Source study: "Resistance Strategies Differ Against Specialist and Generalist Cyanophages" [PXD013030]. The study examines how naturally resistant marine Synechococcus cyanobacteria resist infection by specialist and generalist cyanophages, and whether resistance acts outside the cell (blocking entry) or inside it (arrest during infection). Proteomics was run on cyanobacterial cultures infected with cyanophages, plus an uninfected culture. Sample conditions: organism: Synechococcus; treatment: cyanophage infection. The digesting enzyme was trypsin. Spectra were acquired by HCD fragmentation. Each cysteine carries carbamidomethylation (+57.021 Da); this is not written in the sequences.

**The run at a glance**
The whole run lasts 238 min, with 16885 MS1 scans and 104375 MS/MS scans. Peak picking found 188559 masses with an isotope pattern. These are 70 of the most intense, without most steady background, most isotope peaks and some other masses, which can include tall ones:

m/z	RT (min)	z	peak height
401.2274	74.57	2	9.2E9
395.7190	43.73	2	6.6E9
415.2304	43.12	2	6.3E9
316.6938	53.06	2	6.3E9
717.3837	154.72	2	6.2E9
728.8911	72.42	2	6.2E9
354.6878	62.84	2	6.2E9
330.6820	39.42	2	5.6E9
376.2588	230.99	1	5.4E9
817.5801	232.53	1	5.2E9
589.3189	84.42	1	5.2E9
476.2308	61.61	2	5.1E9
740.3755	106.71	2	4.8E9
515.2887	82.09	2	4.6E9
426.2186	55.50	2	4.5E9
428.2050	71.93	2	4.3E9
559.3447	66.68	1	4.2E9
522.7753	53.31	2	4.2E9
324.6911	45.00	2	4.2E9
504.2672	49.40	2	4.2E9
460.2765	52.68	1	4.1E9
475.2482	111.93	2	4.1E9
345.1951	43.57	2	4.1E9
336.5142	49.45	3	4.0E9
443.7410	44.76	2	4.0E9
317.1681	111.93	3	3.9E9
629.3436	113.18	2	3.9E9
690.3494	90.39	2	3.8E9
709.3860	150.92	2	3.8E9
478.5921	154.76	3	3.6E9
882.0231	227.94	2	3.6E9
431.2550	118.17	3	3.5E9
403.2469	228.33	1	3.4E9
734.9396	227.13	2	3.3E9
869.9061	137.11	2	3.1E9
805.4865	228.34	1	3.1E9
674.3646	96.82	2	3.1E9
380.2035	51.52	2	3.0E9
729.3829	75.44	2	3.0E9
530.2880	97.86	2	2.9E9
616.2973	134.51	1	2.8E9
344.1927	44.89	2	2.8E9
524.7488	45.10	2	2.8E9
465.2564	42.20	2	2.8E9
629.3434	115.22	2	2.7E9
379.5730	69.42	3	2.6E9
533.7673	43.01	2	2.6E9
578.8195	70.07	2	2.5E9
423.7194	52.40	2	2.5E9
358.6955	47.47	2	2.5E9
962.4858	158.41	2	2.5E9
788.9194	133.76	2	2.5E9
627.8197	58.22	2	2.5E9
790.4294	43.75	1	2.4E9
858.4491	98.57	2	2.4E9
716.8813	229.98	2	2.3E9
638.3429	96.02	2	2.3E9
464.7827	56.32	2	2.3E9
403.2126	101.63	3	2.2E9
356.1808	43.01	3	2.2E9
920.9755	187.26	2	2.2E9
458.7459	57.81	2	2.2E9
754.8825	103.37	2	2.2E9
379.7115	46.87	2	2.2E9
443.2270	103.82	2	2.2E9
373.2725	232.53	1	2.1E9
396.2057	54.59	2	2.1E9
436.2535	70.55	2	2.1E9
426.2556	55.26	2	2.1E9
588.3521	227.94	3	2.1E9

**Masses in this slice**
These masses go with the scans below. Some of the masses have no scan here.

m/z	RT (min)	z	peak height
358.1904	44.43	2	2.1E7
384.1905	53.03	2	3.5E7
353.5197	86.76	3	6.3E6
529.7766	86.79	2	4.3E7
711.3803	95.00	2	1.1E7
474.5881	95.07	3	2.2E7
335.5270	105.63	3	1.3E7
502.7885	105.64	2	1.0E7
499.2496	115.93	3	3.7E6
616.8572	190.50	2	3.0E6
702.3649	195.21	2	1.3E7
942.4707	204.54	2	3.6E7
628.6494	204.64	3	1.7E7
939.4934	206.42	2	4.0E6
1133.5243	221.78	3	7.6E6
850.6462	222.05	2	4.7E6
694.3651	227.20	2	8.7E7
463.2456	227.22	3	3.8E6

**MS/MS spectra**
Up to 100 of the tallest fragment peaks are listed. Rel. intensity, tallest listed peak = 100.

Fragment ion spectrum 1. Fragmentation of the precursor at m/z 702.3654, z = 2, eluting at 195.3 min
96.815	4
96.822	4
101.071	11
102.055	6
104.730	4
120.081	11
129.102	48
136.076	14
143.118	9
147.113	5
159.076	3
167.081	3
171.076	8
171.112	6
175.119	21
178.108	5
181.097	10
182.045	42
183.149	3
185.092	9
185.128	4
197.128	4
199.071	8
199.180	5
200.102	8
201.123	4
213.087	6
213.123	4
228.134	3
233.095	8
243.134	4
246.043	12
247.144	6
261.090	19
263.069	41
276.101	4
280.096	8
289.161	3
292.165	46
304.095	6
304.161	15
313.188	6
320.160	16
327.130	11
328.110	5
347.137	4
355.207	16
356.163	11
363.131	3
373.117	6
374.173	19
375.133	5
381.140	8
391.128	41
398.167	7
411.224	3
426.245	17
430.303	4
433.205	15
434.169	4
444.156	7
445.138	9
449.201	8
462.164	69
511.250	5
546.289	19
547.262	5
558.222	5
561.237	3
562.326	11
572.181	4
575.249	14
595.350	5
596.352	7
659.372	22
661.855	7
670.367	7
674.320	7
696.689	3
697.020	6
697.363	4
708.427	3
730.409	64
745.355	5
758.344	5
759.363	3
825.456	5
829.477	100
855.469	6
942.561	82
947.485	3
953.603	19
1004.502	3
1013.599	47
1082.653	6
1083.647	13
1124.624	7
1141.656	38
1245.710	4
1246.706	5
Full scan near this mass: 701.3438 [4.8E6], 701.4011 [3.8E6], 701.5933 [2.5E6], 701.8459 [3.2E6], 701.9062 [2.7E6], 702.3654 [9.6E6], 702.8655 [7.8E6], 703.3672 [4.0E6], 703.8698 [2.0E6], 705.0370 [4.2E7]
Fragment ions:
y1 +R 175.119
y2 +E 304.161
y3 +E 433.205
y4 +L 546.289
y5 +L 659.372
y6 +A 730.409
y7 +V 829.477
y8 +I 942.561
y9 +A 1013.599
y10 +Q 1141.656
b2 +DM[Oxidation] 263.069
b3 +Q 391.128
b4 +A 462.164
b5 +I 575.249
b6 +V 674.320
b7 +A 745.355
y10-NH3 1124.624
y10-H2O^2+ 562.326
b2-CH4SO 199.071
b3-CH4SO 327.130
b3-H2O 373.117
b4-CH4SO 398.167
b4-H2O 444.156
b4-NH3 445.138
b5-CH4SO 511.250
b5-NH3 558.222
a3 363.131
a4 434.169
parent-CH4SO^2+ 670.367
VA-CO internal 143.118
VA internal 171.112
AI internal 185.128
QA internal 200.102
LE internal 243.134
M[Oxidation]Q internal 276.101
QAI internal 313.188
M[Oxidation]QA internal 347.137
immonium Q 101.071
immonium E 102.055
Peptide: DM[Oxidation]QAIVALLEER
Assignment confidence: 0.99

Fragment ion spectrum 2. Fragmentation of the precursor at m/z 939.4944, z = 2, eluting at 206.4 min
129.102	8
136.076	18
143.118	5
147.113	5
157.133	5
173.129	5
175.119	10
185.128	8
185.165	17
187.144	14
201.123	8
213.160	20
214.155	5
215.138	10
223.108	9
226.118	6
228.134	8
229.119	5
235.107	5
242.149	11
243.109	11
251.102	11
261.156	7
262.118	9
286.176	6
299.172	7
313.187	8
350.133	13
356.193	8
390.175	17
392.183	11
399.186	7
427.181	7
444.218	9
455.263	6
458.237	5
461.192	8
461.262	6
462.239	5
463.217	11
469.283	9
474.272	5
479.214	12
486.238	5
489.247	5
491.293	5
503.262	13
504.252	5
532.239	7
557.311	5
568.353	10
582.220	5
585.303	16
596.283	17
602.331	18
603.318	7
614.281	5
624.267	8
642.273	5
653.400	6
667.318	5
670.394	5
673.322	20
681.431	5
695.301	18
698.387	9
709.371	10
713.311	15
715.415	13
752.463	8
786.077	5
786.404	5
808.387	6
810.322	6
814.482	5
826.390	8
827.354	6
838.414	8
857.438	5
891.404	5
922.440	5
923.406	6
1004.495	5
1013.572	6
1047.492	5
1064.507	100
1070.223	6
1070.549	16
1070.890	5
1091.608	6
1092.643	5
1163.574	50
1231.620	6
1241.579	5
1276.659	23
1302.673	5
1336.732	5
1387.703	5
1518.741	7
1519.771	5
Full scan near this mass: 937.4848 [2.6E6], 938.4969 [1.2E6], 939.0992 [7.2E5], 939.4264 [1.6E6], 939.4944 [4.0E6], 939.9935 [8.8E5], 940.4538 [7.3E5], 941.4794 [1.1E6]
Fragment ions: nothing assigned
Peptide: unknown

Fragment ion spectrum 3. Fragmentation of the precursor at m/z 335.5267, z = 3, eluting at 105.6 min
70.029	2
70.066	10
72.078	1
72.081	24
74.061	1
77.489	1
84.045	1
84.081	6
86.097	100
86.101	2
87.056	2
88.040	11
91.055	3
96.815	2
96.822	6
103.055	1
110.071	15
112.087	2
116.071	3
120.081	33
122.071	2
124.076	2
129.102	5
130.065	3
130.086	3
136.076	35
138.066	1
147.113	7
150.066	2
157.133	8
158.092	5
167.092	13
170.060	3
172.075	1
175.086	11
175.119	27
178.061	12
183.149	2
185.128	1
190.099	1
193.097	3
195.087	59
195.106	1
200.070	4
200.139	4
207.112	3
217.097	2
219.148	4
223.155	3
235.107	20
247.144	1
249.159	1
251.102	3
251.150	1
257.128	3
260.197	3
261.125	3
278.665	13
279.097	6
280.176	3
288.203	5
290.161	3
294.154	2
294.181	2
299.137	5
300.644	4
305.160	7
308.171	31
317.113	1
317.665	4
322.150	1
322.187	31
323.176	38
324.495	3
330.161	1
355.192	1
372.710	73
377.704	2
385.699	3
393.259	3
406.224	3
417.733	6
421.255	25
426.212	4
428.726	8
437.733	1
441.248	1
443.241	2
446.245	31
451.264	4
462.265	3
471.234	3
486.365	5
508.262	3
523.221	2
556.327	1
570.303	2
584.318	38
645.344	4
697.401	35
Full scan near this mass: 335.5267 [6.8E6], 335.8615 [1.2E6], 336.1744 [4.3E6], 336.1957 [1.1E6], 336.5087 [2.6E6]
Fragment ions:
y1 +R 175.119
y2 +F 322.187
y5 +IYV 697.401
y6^2+ +H 417.733
y7^2+ +G 446.245
b3 +LGH 308.171
b4 +I 421.255
b5 +Y 584.318
y1-NH3 158.092
y2-NH3 305.160
y7-NH3^2+ 437.733
b3-H2O 290.161
a3 280.176
a4 393.259
a5 556.327
GH-CO internal 167.092
GH internal 195.087
VF-CO internal 219.148
HI-CO internal 223.155
VF internal 247.144
HI internal 251.150
GHIY internal 471.234
immonium V 72.081
immonium L/I 86.097
immonium H 110.071
immonium R-NH3 112.087
immonium F 120.081
immonium Y 136.076
Peptide: LGHIYVFR
Assignment confidence: 0.99

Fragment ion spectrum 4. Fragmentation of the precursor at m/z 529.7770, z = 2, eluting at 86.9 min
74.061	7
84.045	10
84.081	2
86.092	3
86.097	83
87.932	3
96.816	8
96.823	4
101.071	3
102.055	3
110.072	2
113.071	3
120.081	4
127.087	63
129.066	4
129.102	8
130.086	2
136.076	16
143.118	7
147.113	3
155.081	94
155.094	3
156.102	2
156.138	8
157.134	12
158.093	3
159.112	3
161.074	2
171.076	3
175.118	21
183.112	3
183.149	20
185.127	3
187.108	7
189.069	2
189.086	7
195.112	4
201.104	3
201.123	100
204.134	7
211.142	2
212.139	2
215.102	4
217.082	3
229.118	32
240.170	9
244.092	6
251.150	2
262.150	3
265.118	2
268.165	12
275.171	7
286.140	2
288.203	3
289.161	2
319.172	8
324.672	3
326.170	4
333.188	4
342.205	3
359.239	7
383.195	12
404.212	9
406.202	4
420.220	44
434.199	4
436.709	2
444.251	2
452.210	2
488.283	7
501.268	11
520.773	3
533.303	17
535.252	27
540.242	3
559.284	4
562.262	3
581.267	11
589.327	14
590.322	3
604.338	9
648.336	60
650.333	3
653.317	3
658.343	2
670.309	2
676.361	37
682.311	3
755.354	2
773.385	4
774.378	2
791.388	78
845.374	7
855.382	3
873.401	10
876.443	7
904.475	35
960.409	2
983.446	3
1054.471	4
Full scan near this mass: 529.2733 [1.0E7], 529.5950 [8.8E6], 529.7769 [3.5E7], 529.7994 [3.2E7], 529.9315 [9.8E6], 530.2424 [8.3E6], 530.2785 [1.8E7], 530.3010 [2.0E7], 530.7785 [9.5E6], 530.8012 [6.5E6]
Fragment ions:
y1 +R 175.118
y2 +I 288.203
y3 +A 359.239
y4 +E 488.283
y5 +T 589.327
y6 +S 676.361
y7 +D 791.388
y8 +L 904.475
y9^2+ +P 501.268
b2 +GP 155.081
b3 +L 268.165
b4 +D 383.195
y1-NH3 158.093
y7-H2O 773.385
b5-H2O 452.210
a2 127.087
a3 240.170
parent-H2O^2+ 520.773
AI-CO internal 157.134
ST-H2O internal 171.076
PL-CO internal 183.149
AI internal 185.127
ST internal 189.086
LD-CO internal 201.123
PL internal 211.142
LD internal 229.118
PLD internal 326.170
immonium T 74.061
immonium E-H2O 84.045
immonium L/I 86.097
immonium E 102.055
Peptide: GPLDSTEAIR
Assignment confidence: 0.99

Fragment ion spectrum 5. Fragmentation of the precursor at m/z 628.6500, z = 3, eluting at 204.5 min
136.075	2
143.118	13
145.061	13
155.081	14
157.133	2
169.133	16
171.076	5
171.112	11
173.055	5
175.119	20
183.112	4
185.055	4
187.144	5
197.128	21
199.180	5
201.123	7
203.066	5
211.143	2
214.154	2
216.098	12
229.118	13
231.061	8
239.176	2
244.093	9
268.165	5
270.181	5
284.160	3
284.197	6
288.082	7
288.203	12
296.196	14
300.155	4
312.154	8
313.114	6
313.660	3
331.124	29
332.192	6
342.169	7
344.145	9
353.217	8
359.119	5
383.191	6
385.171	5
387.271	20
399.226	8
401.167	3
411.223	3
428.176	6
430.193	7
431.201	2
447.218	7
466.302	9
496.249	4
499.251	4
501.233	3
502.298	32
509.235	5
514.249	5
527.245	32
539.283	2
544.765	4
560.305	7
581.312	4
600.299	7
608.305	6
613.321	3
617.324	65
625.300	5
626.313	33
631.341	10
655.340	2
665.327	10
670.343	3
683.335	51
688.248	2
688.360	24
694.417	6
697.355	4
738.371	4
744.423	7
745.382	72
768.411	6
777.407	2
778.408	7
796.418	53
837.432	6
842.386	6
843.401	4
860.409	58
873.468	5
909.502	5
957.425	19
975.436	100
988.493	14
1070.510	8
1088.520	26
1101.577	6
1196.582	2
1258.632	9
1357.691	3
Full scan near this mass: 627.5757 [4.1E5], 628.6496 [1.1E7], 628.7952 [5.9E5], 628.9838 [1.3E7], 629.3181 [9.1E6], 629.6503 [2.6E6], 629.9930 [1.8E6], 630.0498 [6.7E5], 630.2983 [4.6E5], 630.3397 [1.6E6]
Fragment ions:
y1 +R 175.119
y2 +L 288.203
y3 +V 387.271
y4 +D 502.298
y5 +D 617.324
y6 +A 688.360
y7 +G 745.382
y8 +D 860.409
y9 +D 975.436
y10 +L 1088.520
y10^2+ 544.765
y12 +GL 1258.632
y13 +V 1357.691
y15^2+ +PV 777.407
b2 +SG 145.061
b3 +A 216.098
b4 +D 331.124
b5 +P 428.176
b6 +V 527.245
b7 +V 626.313
b8 +G 683.335
b9 +L 796.418
b10 +L 909.502
b13 +DDG 1196.582
y5-NH3 600.299
y9-H2O 957.425
y10-H2O 1070.510
y15-H2O^2+ 768.411
b4-H2O 313.114
b6-H2O 509.235
b7-H2O 608.305
b8-H2O 665.327
b9-H2O 778.408
a6 499.251
a8 655.340
GL-CO internal 143.118
PV-CO internal 169.133
GL internal 171.112
DG internal 173.055
PV internal 197.128
LD-CO internal 201.123
DD-CO internal 203.066
LD internal 229.118
DD internal 231.061
GAD internal 244.093
VGL internal 270.181
GLL internal 284.197
DDG internal 288.082
PVV internal 296.196
DPV internal 312.154
LDD internal 344.145
PVVG internal 353.217
DDGA internal 359.119
ADPV internal 383.191
GLLD internal 399.226
LDDG internal 401.167
DPVV internal 411.223
PVVGL internal 466.302
Peptide: SGADPVVGLLDDGADDVLR
Assignment confidence: 0.99

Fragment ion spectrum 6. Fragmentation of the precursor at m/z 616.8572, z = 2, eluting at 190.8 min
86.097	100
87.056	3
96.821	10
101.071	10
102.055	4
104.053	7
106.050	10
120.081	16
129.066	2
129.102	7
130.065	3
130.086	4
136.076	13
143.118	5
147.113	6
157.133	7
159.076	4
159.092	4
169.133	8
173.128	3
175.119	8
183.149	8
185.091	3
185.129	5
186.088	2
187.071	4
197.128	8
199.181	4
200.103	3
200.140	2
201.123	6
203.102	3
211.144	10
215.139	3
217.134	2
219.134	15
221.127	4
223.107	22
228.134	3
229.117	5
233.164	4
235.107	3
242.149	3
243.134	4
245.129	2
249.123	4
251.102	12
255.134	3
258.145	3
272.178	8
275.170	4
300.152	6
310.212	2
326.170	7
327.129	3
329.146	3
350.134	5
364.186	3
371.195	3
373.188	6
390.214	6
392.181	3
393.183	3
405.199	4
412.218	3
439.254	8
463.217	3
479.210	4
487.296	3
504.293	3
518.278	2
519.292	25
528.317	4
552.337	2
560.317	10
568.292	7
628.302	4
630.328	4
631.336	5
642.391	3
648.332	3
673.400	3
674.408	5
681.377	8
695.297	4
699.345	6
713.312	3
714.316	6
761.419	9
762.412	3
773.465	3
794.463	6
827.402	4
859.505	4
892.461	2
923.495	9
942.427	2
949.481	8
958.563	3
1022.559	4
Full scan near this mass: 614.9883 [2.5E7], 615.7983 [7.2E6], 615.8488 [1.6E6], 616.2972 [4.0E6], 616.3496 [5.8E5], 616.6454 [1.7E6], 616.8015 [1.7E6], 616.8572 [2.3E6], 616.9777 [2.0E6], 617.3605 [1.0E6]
Fragment ions:
y1 +R 175.119
y4 +FVM[Oxidation] 568.292
y5 +I 681.377
y6 +L 794.463
y7 +E 923.495
y8 +V 1022.559
y9^2+ +P 560.317
b2 +LP 211.144
b3 +V 310.212
b4 +E 439.254
b5 +L 552.337
y4-CH4SO 504.293
y7-CH4SO 859.505
y9-CH4SO^2+ 528.317
a2 183.149
PVE internal 326.170
immonium L/I 86.097
immonium E 102.055
immonium M 104.053
immonium F 120.081
Peptide: LPVELIFVM[Oxidation]R
Assignment confidence: 0.99

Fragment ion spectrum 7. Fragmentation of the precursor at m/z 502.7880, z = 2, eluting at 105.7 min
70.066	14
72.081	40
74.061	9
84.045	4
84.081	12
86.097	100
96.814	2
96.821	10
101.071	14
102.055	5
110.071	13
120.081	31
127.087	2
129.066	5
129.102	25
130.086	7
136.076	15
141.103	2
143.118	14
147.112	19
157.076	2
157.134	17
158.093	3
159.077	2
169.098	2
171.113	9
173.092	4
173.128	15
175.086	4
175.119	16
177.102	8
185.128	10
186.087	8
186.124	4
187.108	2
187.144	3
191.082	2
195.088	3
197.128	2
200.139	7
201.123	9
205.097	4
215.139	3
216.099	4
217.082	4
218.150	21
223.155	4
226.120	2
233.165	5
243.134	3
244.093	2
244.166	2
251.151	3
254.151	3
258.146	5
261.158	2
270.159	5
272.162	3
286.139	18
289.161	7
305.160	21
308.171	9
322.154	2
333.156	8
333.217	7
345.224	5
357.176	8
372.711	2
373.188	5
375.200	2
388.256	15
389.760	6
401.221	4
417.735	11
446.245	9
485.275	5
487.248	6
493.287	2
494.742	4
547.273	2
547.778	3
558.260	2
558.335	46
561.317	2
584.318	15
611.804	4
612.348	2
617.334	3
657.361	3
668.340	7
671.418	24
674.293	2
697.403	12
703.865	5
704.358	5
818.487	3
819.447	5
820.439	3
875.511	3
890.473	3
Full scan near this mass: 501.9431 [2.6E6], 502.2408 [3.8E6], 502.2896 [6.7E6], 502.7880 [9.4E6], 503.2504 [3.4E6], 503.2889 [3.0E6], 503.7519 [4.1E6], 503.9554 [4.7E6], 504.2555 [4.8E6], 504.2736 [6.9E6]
Same neutral mass as scan 3, in a different charge state and at about the same time. Shared peaks include that scan's b3, b5, y1, y5, y6^2+ and y7^2+.
Fragment ions:
y1 +R 175.119
y5 697.403
y6^2+ +H 417.735
y7^2+ +G 446.245
b2 +LG 171.113
b3 +H 308.171
b5 +IY 584.318
y1-NH3 158.093
y2-NH3 305.160
a2 143.118
immonium V 72.081
immonium L/I 86.097
immonium H 110.071
immonium F 120.081
immonium Y 136.076
Peptide: LGHIYVFR
Assignment confidence: 0.95

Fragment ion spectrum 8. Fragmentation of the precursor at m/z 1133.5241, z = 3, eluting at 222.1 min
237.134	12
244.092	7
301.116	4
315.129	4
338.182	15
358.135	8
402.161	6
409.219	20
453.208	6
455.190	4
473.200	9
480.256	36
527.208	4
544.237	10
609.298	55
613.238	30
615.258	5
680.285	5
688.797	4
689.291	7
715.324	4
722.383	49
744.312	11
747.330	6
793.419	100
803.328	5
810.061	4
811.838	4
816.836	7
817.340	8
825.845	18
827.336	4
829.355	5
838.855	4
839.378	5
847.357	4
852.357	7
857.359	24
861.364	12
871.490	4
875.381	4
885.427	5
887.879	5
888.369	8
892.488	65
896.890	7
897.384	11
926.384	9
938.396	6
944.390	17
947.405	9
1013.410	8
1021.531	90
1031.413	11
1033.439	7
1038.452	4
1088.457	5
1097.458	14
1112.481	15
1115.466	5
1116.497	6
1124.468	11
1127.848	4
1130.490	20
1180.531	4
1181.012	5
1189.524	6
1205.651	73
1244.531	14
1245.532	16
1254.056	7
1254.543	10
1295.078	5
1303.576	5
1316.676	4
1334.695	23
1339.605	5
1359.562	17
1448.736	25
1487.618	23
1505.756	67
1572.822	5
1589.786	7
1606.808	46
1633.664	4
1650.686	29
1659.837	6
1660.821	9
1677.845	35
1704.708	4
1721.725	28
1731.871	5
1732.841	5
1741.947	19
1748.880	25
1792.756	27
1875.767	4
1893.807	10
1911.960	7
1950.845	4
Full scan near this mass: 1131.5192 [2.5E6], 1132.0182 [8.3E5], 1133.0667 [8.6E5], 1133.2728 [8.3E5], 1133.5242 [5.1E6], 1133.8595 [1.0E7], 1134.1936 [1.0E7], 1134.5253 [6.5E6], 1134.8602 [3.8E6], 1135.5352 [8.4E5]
Fragment ions:
y2 +YR 338.182
y3 +A 409.219
y4 +A 480.256
y5 +E 609.298
y6 +I 722.383
y7 +A 793.419
y8 +V 892.488
y9 +E 1021.531
y11 +AL 1205.651
y12 +E 1334.695
y13 +N 1448.736
y14 +G 1505.756
y15 +T 1606.808
y16 +A 1677.845
y17 +A 1748.880
b2 +VH 237.134
b4 +SE 453.208
b5 +C 613.238
b7 +PF 857.359
b8 +S 944.390
b10 +SV 1130.490
b11 +N 1244.531
b12 +D 1359.562
b12^2+ 680.285
b13 +Q 1487.618
b13^2+ 744.312
b14 +Y 1650.686
b14^2+ 825.845
b15 +A 1721.725
b15^2+ 861.364
b16 +A 1792.756
b16^2+ 896.890
b17 +T 1893.807
b17^2+ 947.405
b20^2+ +GNE 1097.458
b22^2+ +AL 1189.524
b24^2+ +EV 1303.576
y12-H2O 1316.676
y15-NH3 1589.786
y16-H2O 1659.837
y16-NH3 1660.821
b8-H2O 926.384
b9-H2O 1013.410
b10-H2O 1112.481
b14-NH3 1633.664
b14-H2O^2+ 816.836
b14-NH3^2+ 817.340
b15-NH3 1704.708
b15-H2O^2+ 852.357
b16-H2O^2+ 887.879
b16-NH3^2+ 888.369
b17-H2O^2+ 938.396
b20-H2O^2+ 1088.457
b21-NH3^2+ 1124.468
b22-NH3^2+ 1181.012
b23-NH3^2+ 1245.532
parent-NH3^3+ 1127.848
DQ internal 244.092
GNE internal 301.116
NEA internal 315.129
NDQ internal 358.135
TGNE internal 402.161
b16^2+ M+1 897.384
Peptide: VHSECPFSSVNDQYAATGNEALEVAIEAAYR
Assignment confidence: 0.99

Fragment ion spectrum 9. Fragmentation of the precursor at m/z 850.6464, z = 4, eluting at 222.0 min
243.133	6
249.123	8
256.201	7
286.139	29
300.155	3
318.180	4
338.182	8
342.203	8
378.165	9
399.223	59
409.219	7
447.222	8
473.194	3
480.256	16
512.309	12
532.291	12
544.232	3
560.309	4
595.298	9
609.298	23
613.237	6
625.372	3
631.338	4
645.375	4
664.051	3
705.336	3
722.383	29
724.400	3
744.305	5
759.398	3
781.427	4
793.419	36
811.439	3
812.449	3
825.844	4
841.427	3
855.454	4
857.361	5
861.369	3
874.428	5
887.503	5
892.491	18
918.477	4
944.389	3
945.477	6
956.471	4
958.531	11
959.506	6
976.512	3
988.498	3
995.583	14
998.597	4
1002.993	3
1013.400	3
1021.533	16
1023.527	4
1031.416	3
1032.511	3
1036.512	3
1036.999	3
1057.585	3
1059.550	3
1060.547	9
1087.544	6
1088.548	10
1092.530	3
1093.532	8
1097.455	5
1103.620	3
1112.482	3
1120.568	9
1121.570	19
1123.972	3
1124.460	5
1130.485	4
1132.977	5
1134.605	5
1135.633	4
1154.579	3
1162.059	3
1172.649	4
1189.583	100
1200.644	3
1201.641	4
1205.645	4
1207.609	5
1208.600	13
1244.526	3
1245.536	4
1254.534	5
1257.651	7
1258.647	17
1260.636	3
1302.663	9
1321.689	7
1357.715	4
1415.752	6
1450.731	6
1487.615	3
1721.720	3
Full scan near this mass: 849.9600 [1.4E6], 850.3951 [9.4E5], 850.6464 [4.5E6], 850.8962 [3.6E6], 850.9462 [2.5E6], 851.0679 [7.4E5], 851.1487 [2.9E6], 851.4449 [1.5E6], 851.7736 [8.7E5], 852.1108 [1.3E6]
Fragment ions:
y2 +YR 338.182
y3 +A 409.219
y4 +A 480.256
y5 +E 609.298
y6 +I 722.383
y7 +A 793.419
y8 +V 892.491
y9 +E 1021.533
y10 +L 1134.605
y11 +A 1205.645
y18^2+ 956.471
b5 613.237
b7 +PF 857.361
b8 +S 944.389
b9 +S 1031.416
b10 +V 1130.485
b11 +N 1244.526
b13 +DQ 1487.615
b13^2+ 744.305
b14^2+ +Y 825.844
b15 +A 1721.720
b15^2+ 861.369
b20^2+ 1097.455
b21^2+ +A 1132.977
b9-H2O 1013.400
b10-H2O 1112.482
b21-H2O^2+ 1123.972
b21-NH3^2+ 1124.460
b23-NH3^2+ 1245.536
EVA internal 300.155
LEV internal 342.203
Peptide: VHSECPFSSVNDQYAATGNEALEVAIEAAYR at M+1
Assignment confidence: 0.99

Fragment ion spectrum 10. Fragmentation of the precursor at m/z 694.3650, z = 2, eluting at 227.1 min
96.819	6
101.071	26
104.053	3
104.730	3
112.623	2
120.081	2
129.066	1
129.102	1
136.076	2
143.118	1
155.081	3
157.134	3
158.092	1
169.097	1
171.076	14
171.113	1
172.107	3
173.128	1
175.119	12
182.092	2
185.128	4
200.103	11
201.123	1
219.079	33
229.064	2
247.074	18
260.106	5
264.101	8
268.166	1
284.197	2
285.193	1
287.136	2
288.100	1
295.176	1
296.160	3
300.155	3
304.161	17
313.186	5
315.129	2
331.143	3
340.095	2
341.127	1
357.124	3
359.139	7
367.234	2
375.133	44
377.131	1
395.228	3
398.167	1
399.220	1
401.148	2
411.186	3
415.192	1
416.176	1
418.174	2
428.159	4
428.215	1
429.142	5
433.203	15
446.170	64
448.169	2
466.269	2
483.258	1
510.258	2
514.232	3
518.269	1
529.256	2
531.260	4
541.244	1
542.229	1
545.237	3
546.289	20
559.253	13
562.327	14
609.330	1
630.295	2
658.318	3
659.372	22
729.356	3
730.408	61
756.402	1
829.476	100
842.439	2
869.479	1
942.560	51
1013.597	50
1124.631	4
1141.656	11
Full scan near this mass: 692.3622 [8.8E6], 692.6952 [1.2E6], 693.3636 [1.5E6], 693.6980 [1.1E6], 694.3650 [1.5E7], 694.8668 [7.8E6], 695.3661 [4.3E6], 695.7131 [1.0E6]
Against scan 1, this peptide measures about 16.00 Da lighter. Recurring here: that scan's y3, y4, y5, y6, y7, y8, y9 and y10. Moved by the same mass: scan 1's b2 to 247.074, b3 to 375.133, b4 to 446.170, b5 to 559.253, b6 to 658.318.
Fragment ions:
y1 +R 175.119
y2 +E 304.161
y3 +E 433.203
y4 +L 546.289
y5 +L 659.372
y6 +A 730.408
y7 +V 829.476
y8 +I 942.560
y9 +A 1013.597
y10 +Q 1141.656
b2 +DM 247.074
b3 +Q 375.133
b4 +A 446.170
b5 +I 559.253
b6 +V 658.318
b7 +A 729.356
b8 +L 842.439
y1-NH3 158.092
y2-NH3 287.136
y3-H2O 415.192
y3-NH3 416.176
y4-NH3 529.256
y10-NH3 1124.631
y10-H2O^2+ 562.327
b2-H2O 229.064
b3-H2O 357.124
b4-H2O 428.159
b4-NH3 429.142
b5-H2O 541.244
b5-NH3 542.229
a2 219.079
a4 418.174
a5 531.260
VA-CO internal 143.118
AI-CO internal 157.134
VA internal 171.113
QA-CO internal 172.107
AI internal 185.128
QA internal 200.103
MQ internal 260.106
AIV internal 284.197
QAI internal 313.186
MQA internal 331.143
immonium Q 101.071
immonium M 104.053
Peptide: DMQAIVALLEER
Assignment confidence: 0.99

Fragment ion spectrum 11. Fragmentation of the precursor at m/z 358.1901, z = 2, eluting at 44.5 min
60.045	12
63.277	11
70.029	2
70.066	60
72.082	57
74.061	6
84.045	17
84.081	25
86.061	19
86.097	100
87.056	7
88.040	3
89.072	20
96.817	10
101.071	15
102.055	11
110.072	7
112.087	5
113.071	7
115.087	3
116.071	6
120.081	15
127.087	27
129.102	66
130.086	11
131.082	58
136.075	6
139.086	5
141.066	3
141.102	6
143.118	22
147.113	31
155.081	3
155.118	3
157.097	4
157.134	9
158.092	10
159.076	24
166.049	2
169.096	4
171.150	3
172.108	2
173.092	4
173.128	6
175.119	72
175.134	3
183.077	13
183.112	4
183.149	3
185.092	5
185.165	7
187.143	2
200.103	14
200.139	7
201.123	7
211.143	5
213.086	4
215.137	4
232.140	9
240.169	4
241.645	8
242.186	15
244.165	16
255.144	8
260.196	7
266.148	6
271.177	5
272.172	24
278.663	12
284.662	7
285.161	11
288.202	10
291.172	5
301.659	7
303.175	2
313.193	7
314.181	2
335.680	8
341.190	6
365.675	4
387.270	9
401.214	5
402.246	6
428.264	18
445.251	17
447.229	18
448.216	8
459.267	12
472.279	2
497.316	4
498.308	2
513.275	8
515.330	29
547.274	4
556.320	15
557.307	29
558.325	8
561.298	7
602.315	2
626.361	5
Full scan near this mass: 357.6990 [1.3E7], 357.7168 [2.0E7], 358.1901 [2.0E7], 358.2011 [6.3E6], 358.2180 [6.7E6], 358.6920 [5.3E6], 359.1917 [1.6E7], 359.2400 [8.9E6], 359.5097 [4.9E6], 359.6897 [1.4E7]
Fragment ions:
y1 +R 175.119
y2 +P 272.172
y4 +GV 428.264
y5 +E 557.307
b2 +SA 159.076
y1-NH3 158.092
y2-NH3 255.144
b2-H2O 141.066
a1 60.045
a2 131.082
immonium P 70.066
immonium V 72.082
immonium E-H2O 84.045
immonium E 102.055
immonium R-NH3 112.087
Peptide: SAEGVPR
Assignment confidence: 0.75

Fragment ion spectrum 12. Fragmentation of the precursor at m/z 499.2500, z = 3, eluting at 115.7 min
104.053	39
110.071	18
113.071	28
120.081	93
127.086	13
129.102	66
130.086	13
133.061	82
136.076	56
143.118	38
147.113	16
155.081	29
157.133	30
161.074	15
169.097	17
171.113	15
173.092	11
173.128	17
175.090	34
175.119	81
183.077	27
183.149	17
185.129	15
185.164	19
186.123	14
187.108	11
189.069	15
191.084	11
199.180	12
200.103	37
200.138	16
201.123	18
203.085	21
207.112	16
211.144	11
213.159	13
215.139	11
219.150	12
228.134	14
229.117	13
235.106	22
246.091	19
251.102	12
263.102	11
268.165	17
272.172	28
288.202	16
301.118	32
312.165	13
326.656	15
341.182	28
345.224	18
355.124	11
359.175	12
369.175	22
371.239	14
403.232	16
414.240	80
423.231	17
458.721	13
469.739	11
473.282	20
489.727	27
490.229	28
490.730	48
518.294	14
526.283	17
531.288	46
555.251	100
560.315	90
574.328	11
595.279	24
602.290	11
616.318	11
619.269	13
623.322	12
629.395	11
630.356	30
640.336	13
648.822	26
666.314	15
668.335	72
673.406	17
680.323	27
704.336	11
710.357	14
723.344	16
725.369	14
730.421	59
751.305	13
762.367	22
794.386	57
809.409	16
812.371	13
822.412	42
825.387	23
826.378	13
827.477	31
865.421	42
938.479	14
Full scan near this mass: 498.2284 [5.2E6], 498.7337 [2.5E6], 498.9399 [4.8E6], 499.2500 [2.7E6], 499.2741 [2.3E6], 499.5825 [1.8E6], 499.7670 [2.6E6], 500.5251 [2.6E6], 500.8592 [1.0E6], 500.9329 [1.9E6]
Fragment ions:
y1 +R 175.119
y2 +P 272.172
y3 +V 371.239
y3^2+ 186.123
y5 +HD 623.322
y5^2+ 312.165
y6 +S 710.357
y7 +D 825.387
y8 +L 938.479
y8^2+ 469.739
y9^2+ +L 526.283
y11^2+ +MN 648.822
b2 +AQ 200.103
y12-NH3^2+ 704.336
b2-NH3 183.077
immonium M 104.053
immonium H 110.071
Peptide: AQMNLLDSHDVPR
Assignment confidence: 0.99
Probably mixed in: GREPDLPGISQAVR (3+, m/z 498.94): y3 345.224, y4 473.282, b5 555.251, y5 560.315, b6 668.335, y7 730.421, b8 822.412, y8 827.477

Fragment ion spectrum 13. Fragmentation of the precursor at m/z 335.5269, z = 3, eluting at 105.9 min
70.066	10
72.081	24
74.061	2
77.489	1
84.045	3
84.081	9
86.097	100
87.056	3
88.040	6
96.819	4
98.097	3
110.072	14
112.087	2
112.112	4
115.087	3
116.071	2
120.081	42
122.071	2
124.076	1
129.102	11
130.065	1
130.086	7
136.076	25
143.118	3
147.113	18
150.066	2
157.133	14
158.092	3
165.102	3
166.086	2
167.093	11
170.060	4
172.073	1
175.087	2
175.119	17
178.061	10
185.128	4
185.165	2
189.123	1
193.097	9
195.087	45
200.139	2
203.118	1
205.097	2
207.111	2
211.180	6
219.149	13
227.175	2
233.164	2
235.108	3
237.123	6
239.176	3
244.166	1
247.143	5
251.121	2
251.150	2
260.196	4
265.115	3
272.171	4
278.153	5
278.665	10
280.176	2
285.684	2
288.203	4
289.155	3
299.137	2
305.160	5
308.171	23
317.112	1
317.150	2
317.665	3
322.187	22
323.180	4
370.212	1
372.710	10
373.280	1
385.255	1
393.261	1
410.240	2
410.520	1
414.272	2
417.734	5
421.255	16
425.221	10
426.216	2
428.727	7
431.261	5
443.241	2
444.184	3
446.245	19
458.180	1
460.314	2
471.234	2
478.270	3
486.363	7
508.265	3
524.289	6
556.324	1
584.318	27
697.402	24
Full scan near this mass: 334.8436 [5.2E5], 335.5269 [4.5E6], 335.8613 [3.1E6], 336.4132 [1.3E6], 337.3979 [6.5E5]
The same precursor as scan 3 and at about the same time. The peaks in common include that scan's b3, b4, b5, y1, y2, y5, y6^2+ and y7^2+.
Fragment ions:
y1 +R 175.119
y2 +F 322.187
y5 +IYV 697.402
y6^2+ +H 417.734
y7^2+ +G 446.245
b3 +LGH 308.171
b4 +I 421.255
b5 +Y 584.318
y1-NH3 158.092
y2-NH3 305.160
a2 143.118
a3 280.176
a4 393.261
a5 556.324
GH-CO internal 167.093
GH internal 195.087
VF-CO internal 219.149
VF internal 247.143
HI internal 251.150
GHIY internal 471.234
immonium V 72.081
immonium L/I 86.097
immonium H 110.072
immonium R-NH3 112.087
immonium F 120.081
immonium Y 136.076
Peptide: LGHIYVFR
Assignment confidence: 0.99

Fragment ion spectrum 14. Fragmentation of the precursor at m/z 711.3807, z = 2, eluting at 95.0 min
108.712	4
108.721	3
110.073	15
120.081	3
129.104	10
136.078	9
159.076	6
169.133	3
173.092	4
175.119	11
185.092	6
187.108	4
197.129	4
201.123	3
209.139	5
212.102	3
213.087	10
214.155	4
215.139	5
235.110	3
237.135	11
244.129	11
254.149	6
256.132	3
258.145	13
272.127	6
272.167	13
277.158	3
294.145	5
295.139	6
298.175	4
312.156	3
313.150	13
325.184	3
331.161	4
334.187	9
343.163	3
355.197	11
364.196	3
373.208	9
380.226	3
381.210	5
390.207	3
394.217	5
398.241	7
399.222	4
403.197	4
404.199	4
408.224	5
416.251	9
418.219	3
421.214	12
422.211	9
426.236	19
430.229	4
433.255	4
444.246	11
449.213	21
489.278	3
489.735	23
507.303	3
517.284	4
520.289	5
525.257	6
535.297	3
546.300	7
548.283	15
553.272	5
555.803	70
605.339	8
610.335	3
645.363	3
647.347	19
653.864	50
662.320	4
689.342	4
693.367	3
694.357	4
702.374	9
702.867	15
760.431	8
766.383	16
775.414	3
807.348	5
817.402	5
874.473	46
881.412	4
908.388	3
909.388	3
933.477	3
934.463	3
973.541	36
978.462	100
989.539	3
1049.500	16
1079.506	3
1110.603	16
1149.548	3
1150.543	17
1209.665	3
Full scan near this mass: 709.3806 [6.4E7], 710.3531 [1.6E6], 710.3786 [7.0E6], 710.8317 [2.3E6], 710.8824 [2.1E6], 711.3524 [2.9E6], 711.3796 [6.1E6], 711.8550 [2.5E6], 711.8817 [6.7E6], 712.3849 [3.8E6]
Fragment ions:
y1 +R 175.119
y5 489.278
y6 +G 546.300
y7 +T 647.347
y8 +I 760.431
y9 +N 874.473
y10 +V 973.541
y11 +H 1110.603
y11^2+ 555.803
y12 +V 1209.665
y12^2+ 605.339
y13^2+ +P 653.864
b2 +DP 213.087
b3 +V 312.156
b4 +H 449.213
b5 +V 548.283
b6 +N 662.320
b7 +I 775.414
b9 +TG 933.477
b3-H2O 294.145
a2 185.092
a5 520.289
parent-H2O^2+ 702.374
parent-NH3^2+ 702.867
TG internal 159.076
PV-CO internal 169.133
PV internal 197.129
VT internal 201.123
VH-CO internal 209.139
IT internal 215.139
VH internal 237.135
GVT internal 258.145
PVH internal 334.187
PVHV internal 433.255
immonium H 110.073
Peptide: DPVHVNITGGGVTR
Assignment confidence: 0.99

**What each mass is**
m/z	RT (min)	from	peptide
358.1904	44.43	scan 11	SAEGVPR (uncertain)
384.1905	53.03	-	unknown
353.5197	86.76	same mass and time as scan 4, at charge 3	GPLDSTEAIR
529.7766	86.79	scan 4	GPLDSTEAIR
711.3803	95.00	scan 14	DPVHVNITGGGVTR
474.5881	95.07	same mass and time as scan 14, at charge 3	DPVHVNITGGGVTR
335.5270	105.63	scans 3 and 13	LGHIYVFR
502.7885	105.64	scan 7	LGHIYVFR
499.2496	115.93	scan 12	AQMNLLDSHDVPR
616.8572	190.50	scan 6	LPVELIFVM[Oxidation]R
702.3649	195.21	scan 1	DM[Oxidation]QAIVALLEER
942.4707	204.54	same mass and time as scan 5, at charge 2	SGADPVVGLLDDGADDVLR
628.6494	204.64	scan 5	SGADPVVGLLDDGADDVLR
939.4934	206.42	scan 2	unknown
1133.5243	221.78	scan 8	VHSECPFSSVNDQYAATGNEALEVAIEAAYR
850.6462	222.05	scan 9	VHSECPFSSVNDQYAATGNEALEVAIEAAYR at M+1
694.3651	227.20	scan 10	DMQAIVALLEER
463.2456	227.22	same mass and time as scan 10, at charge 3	DMQAIVALLEER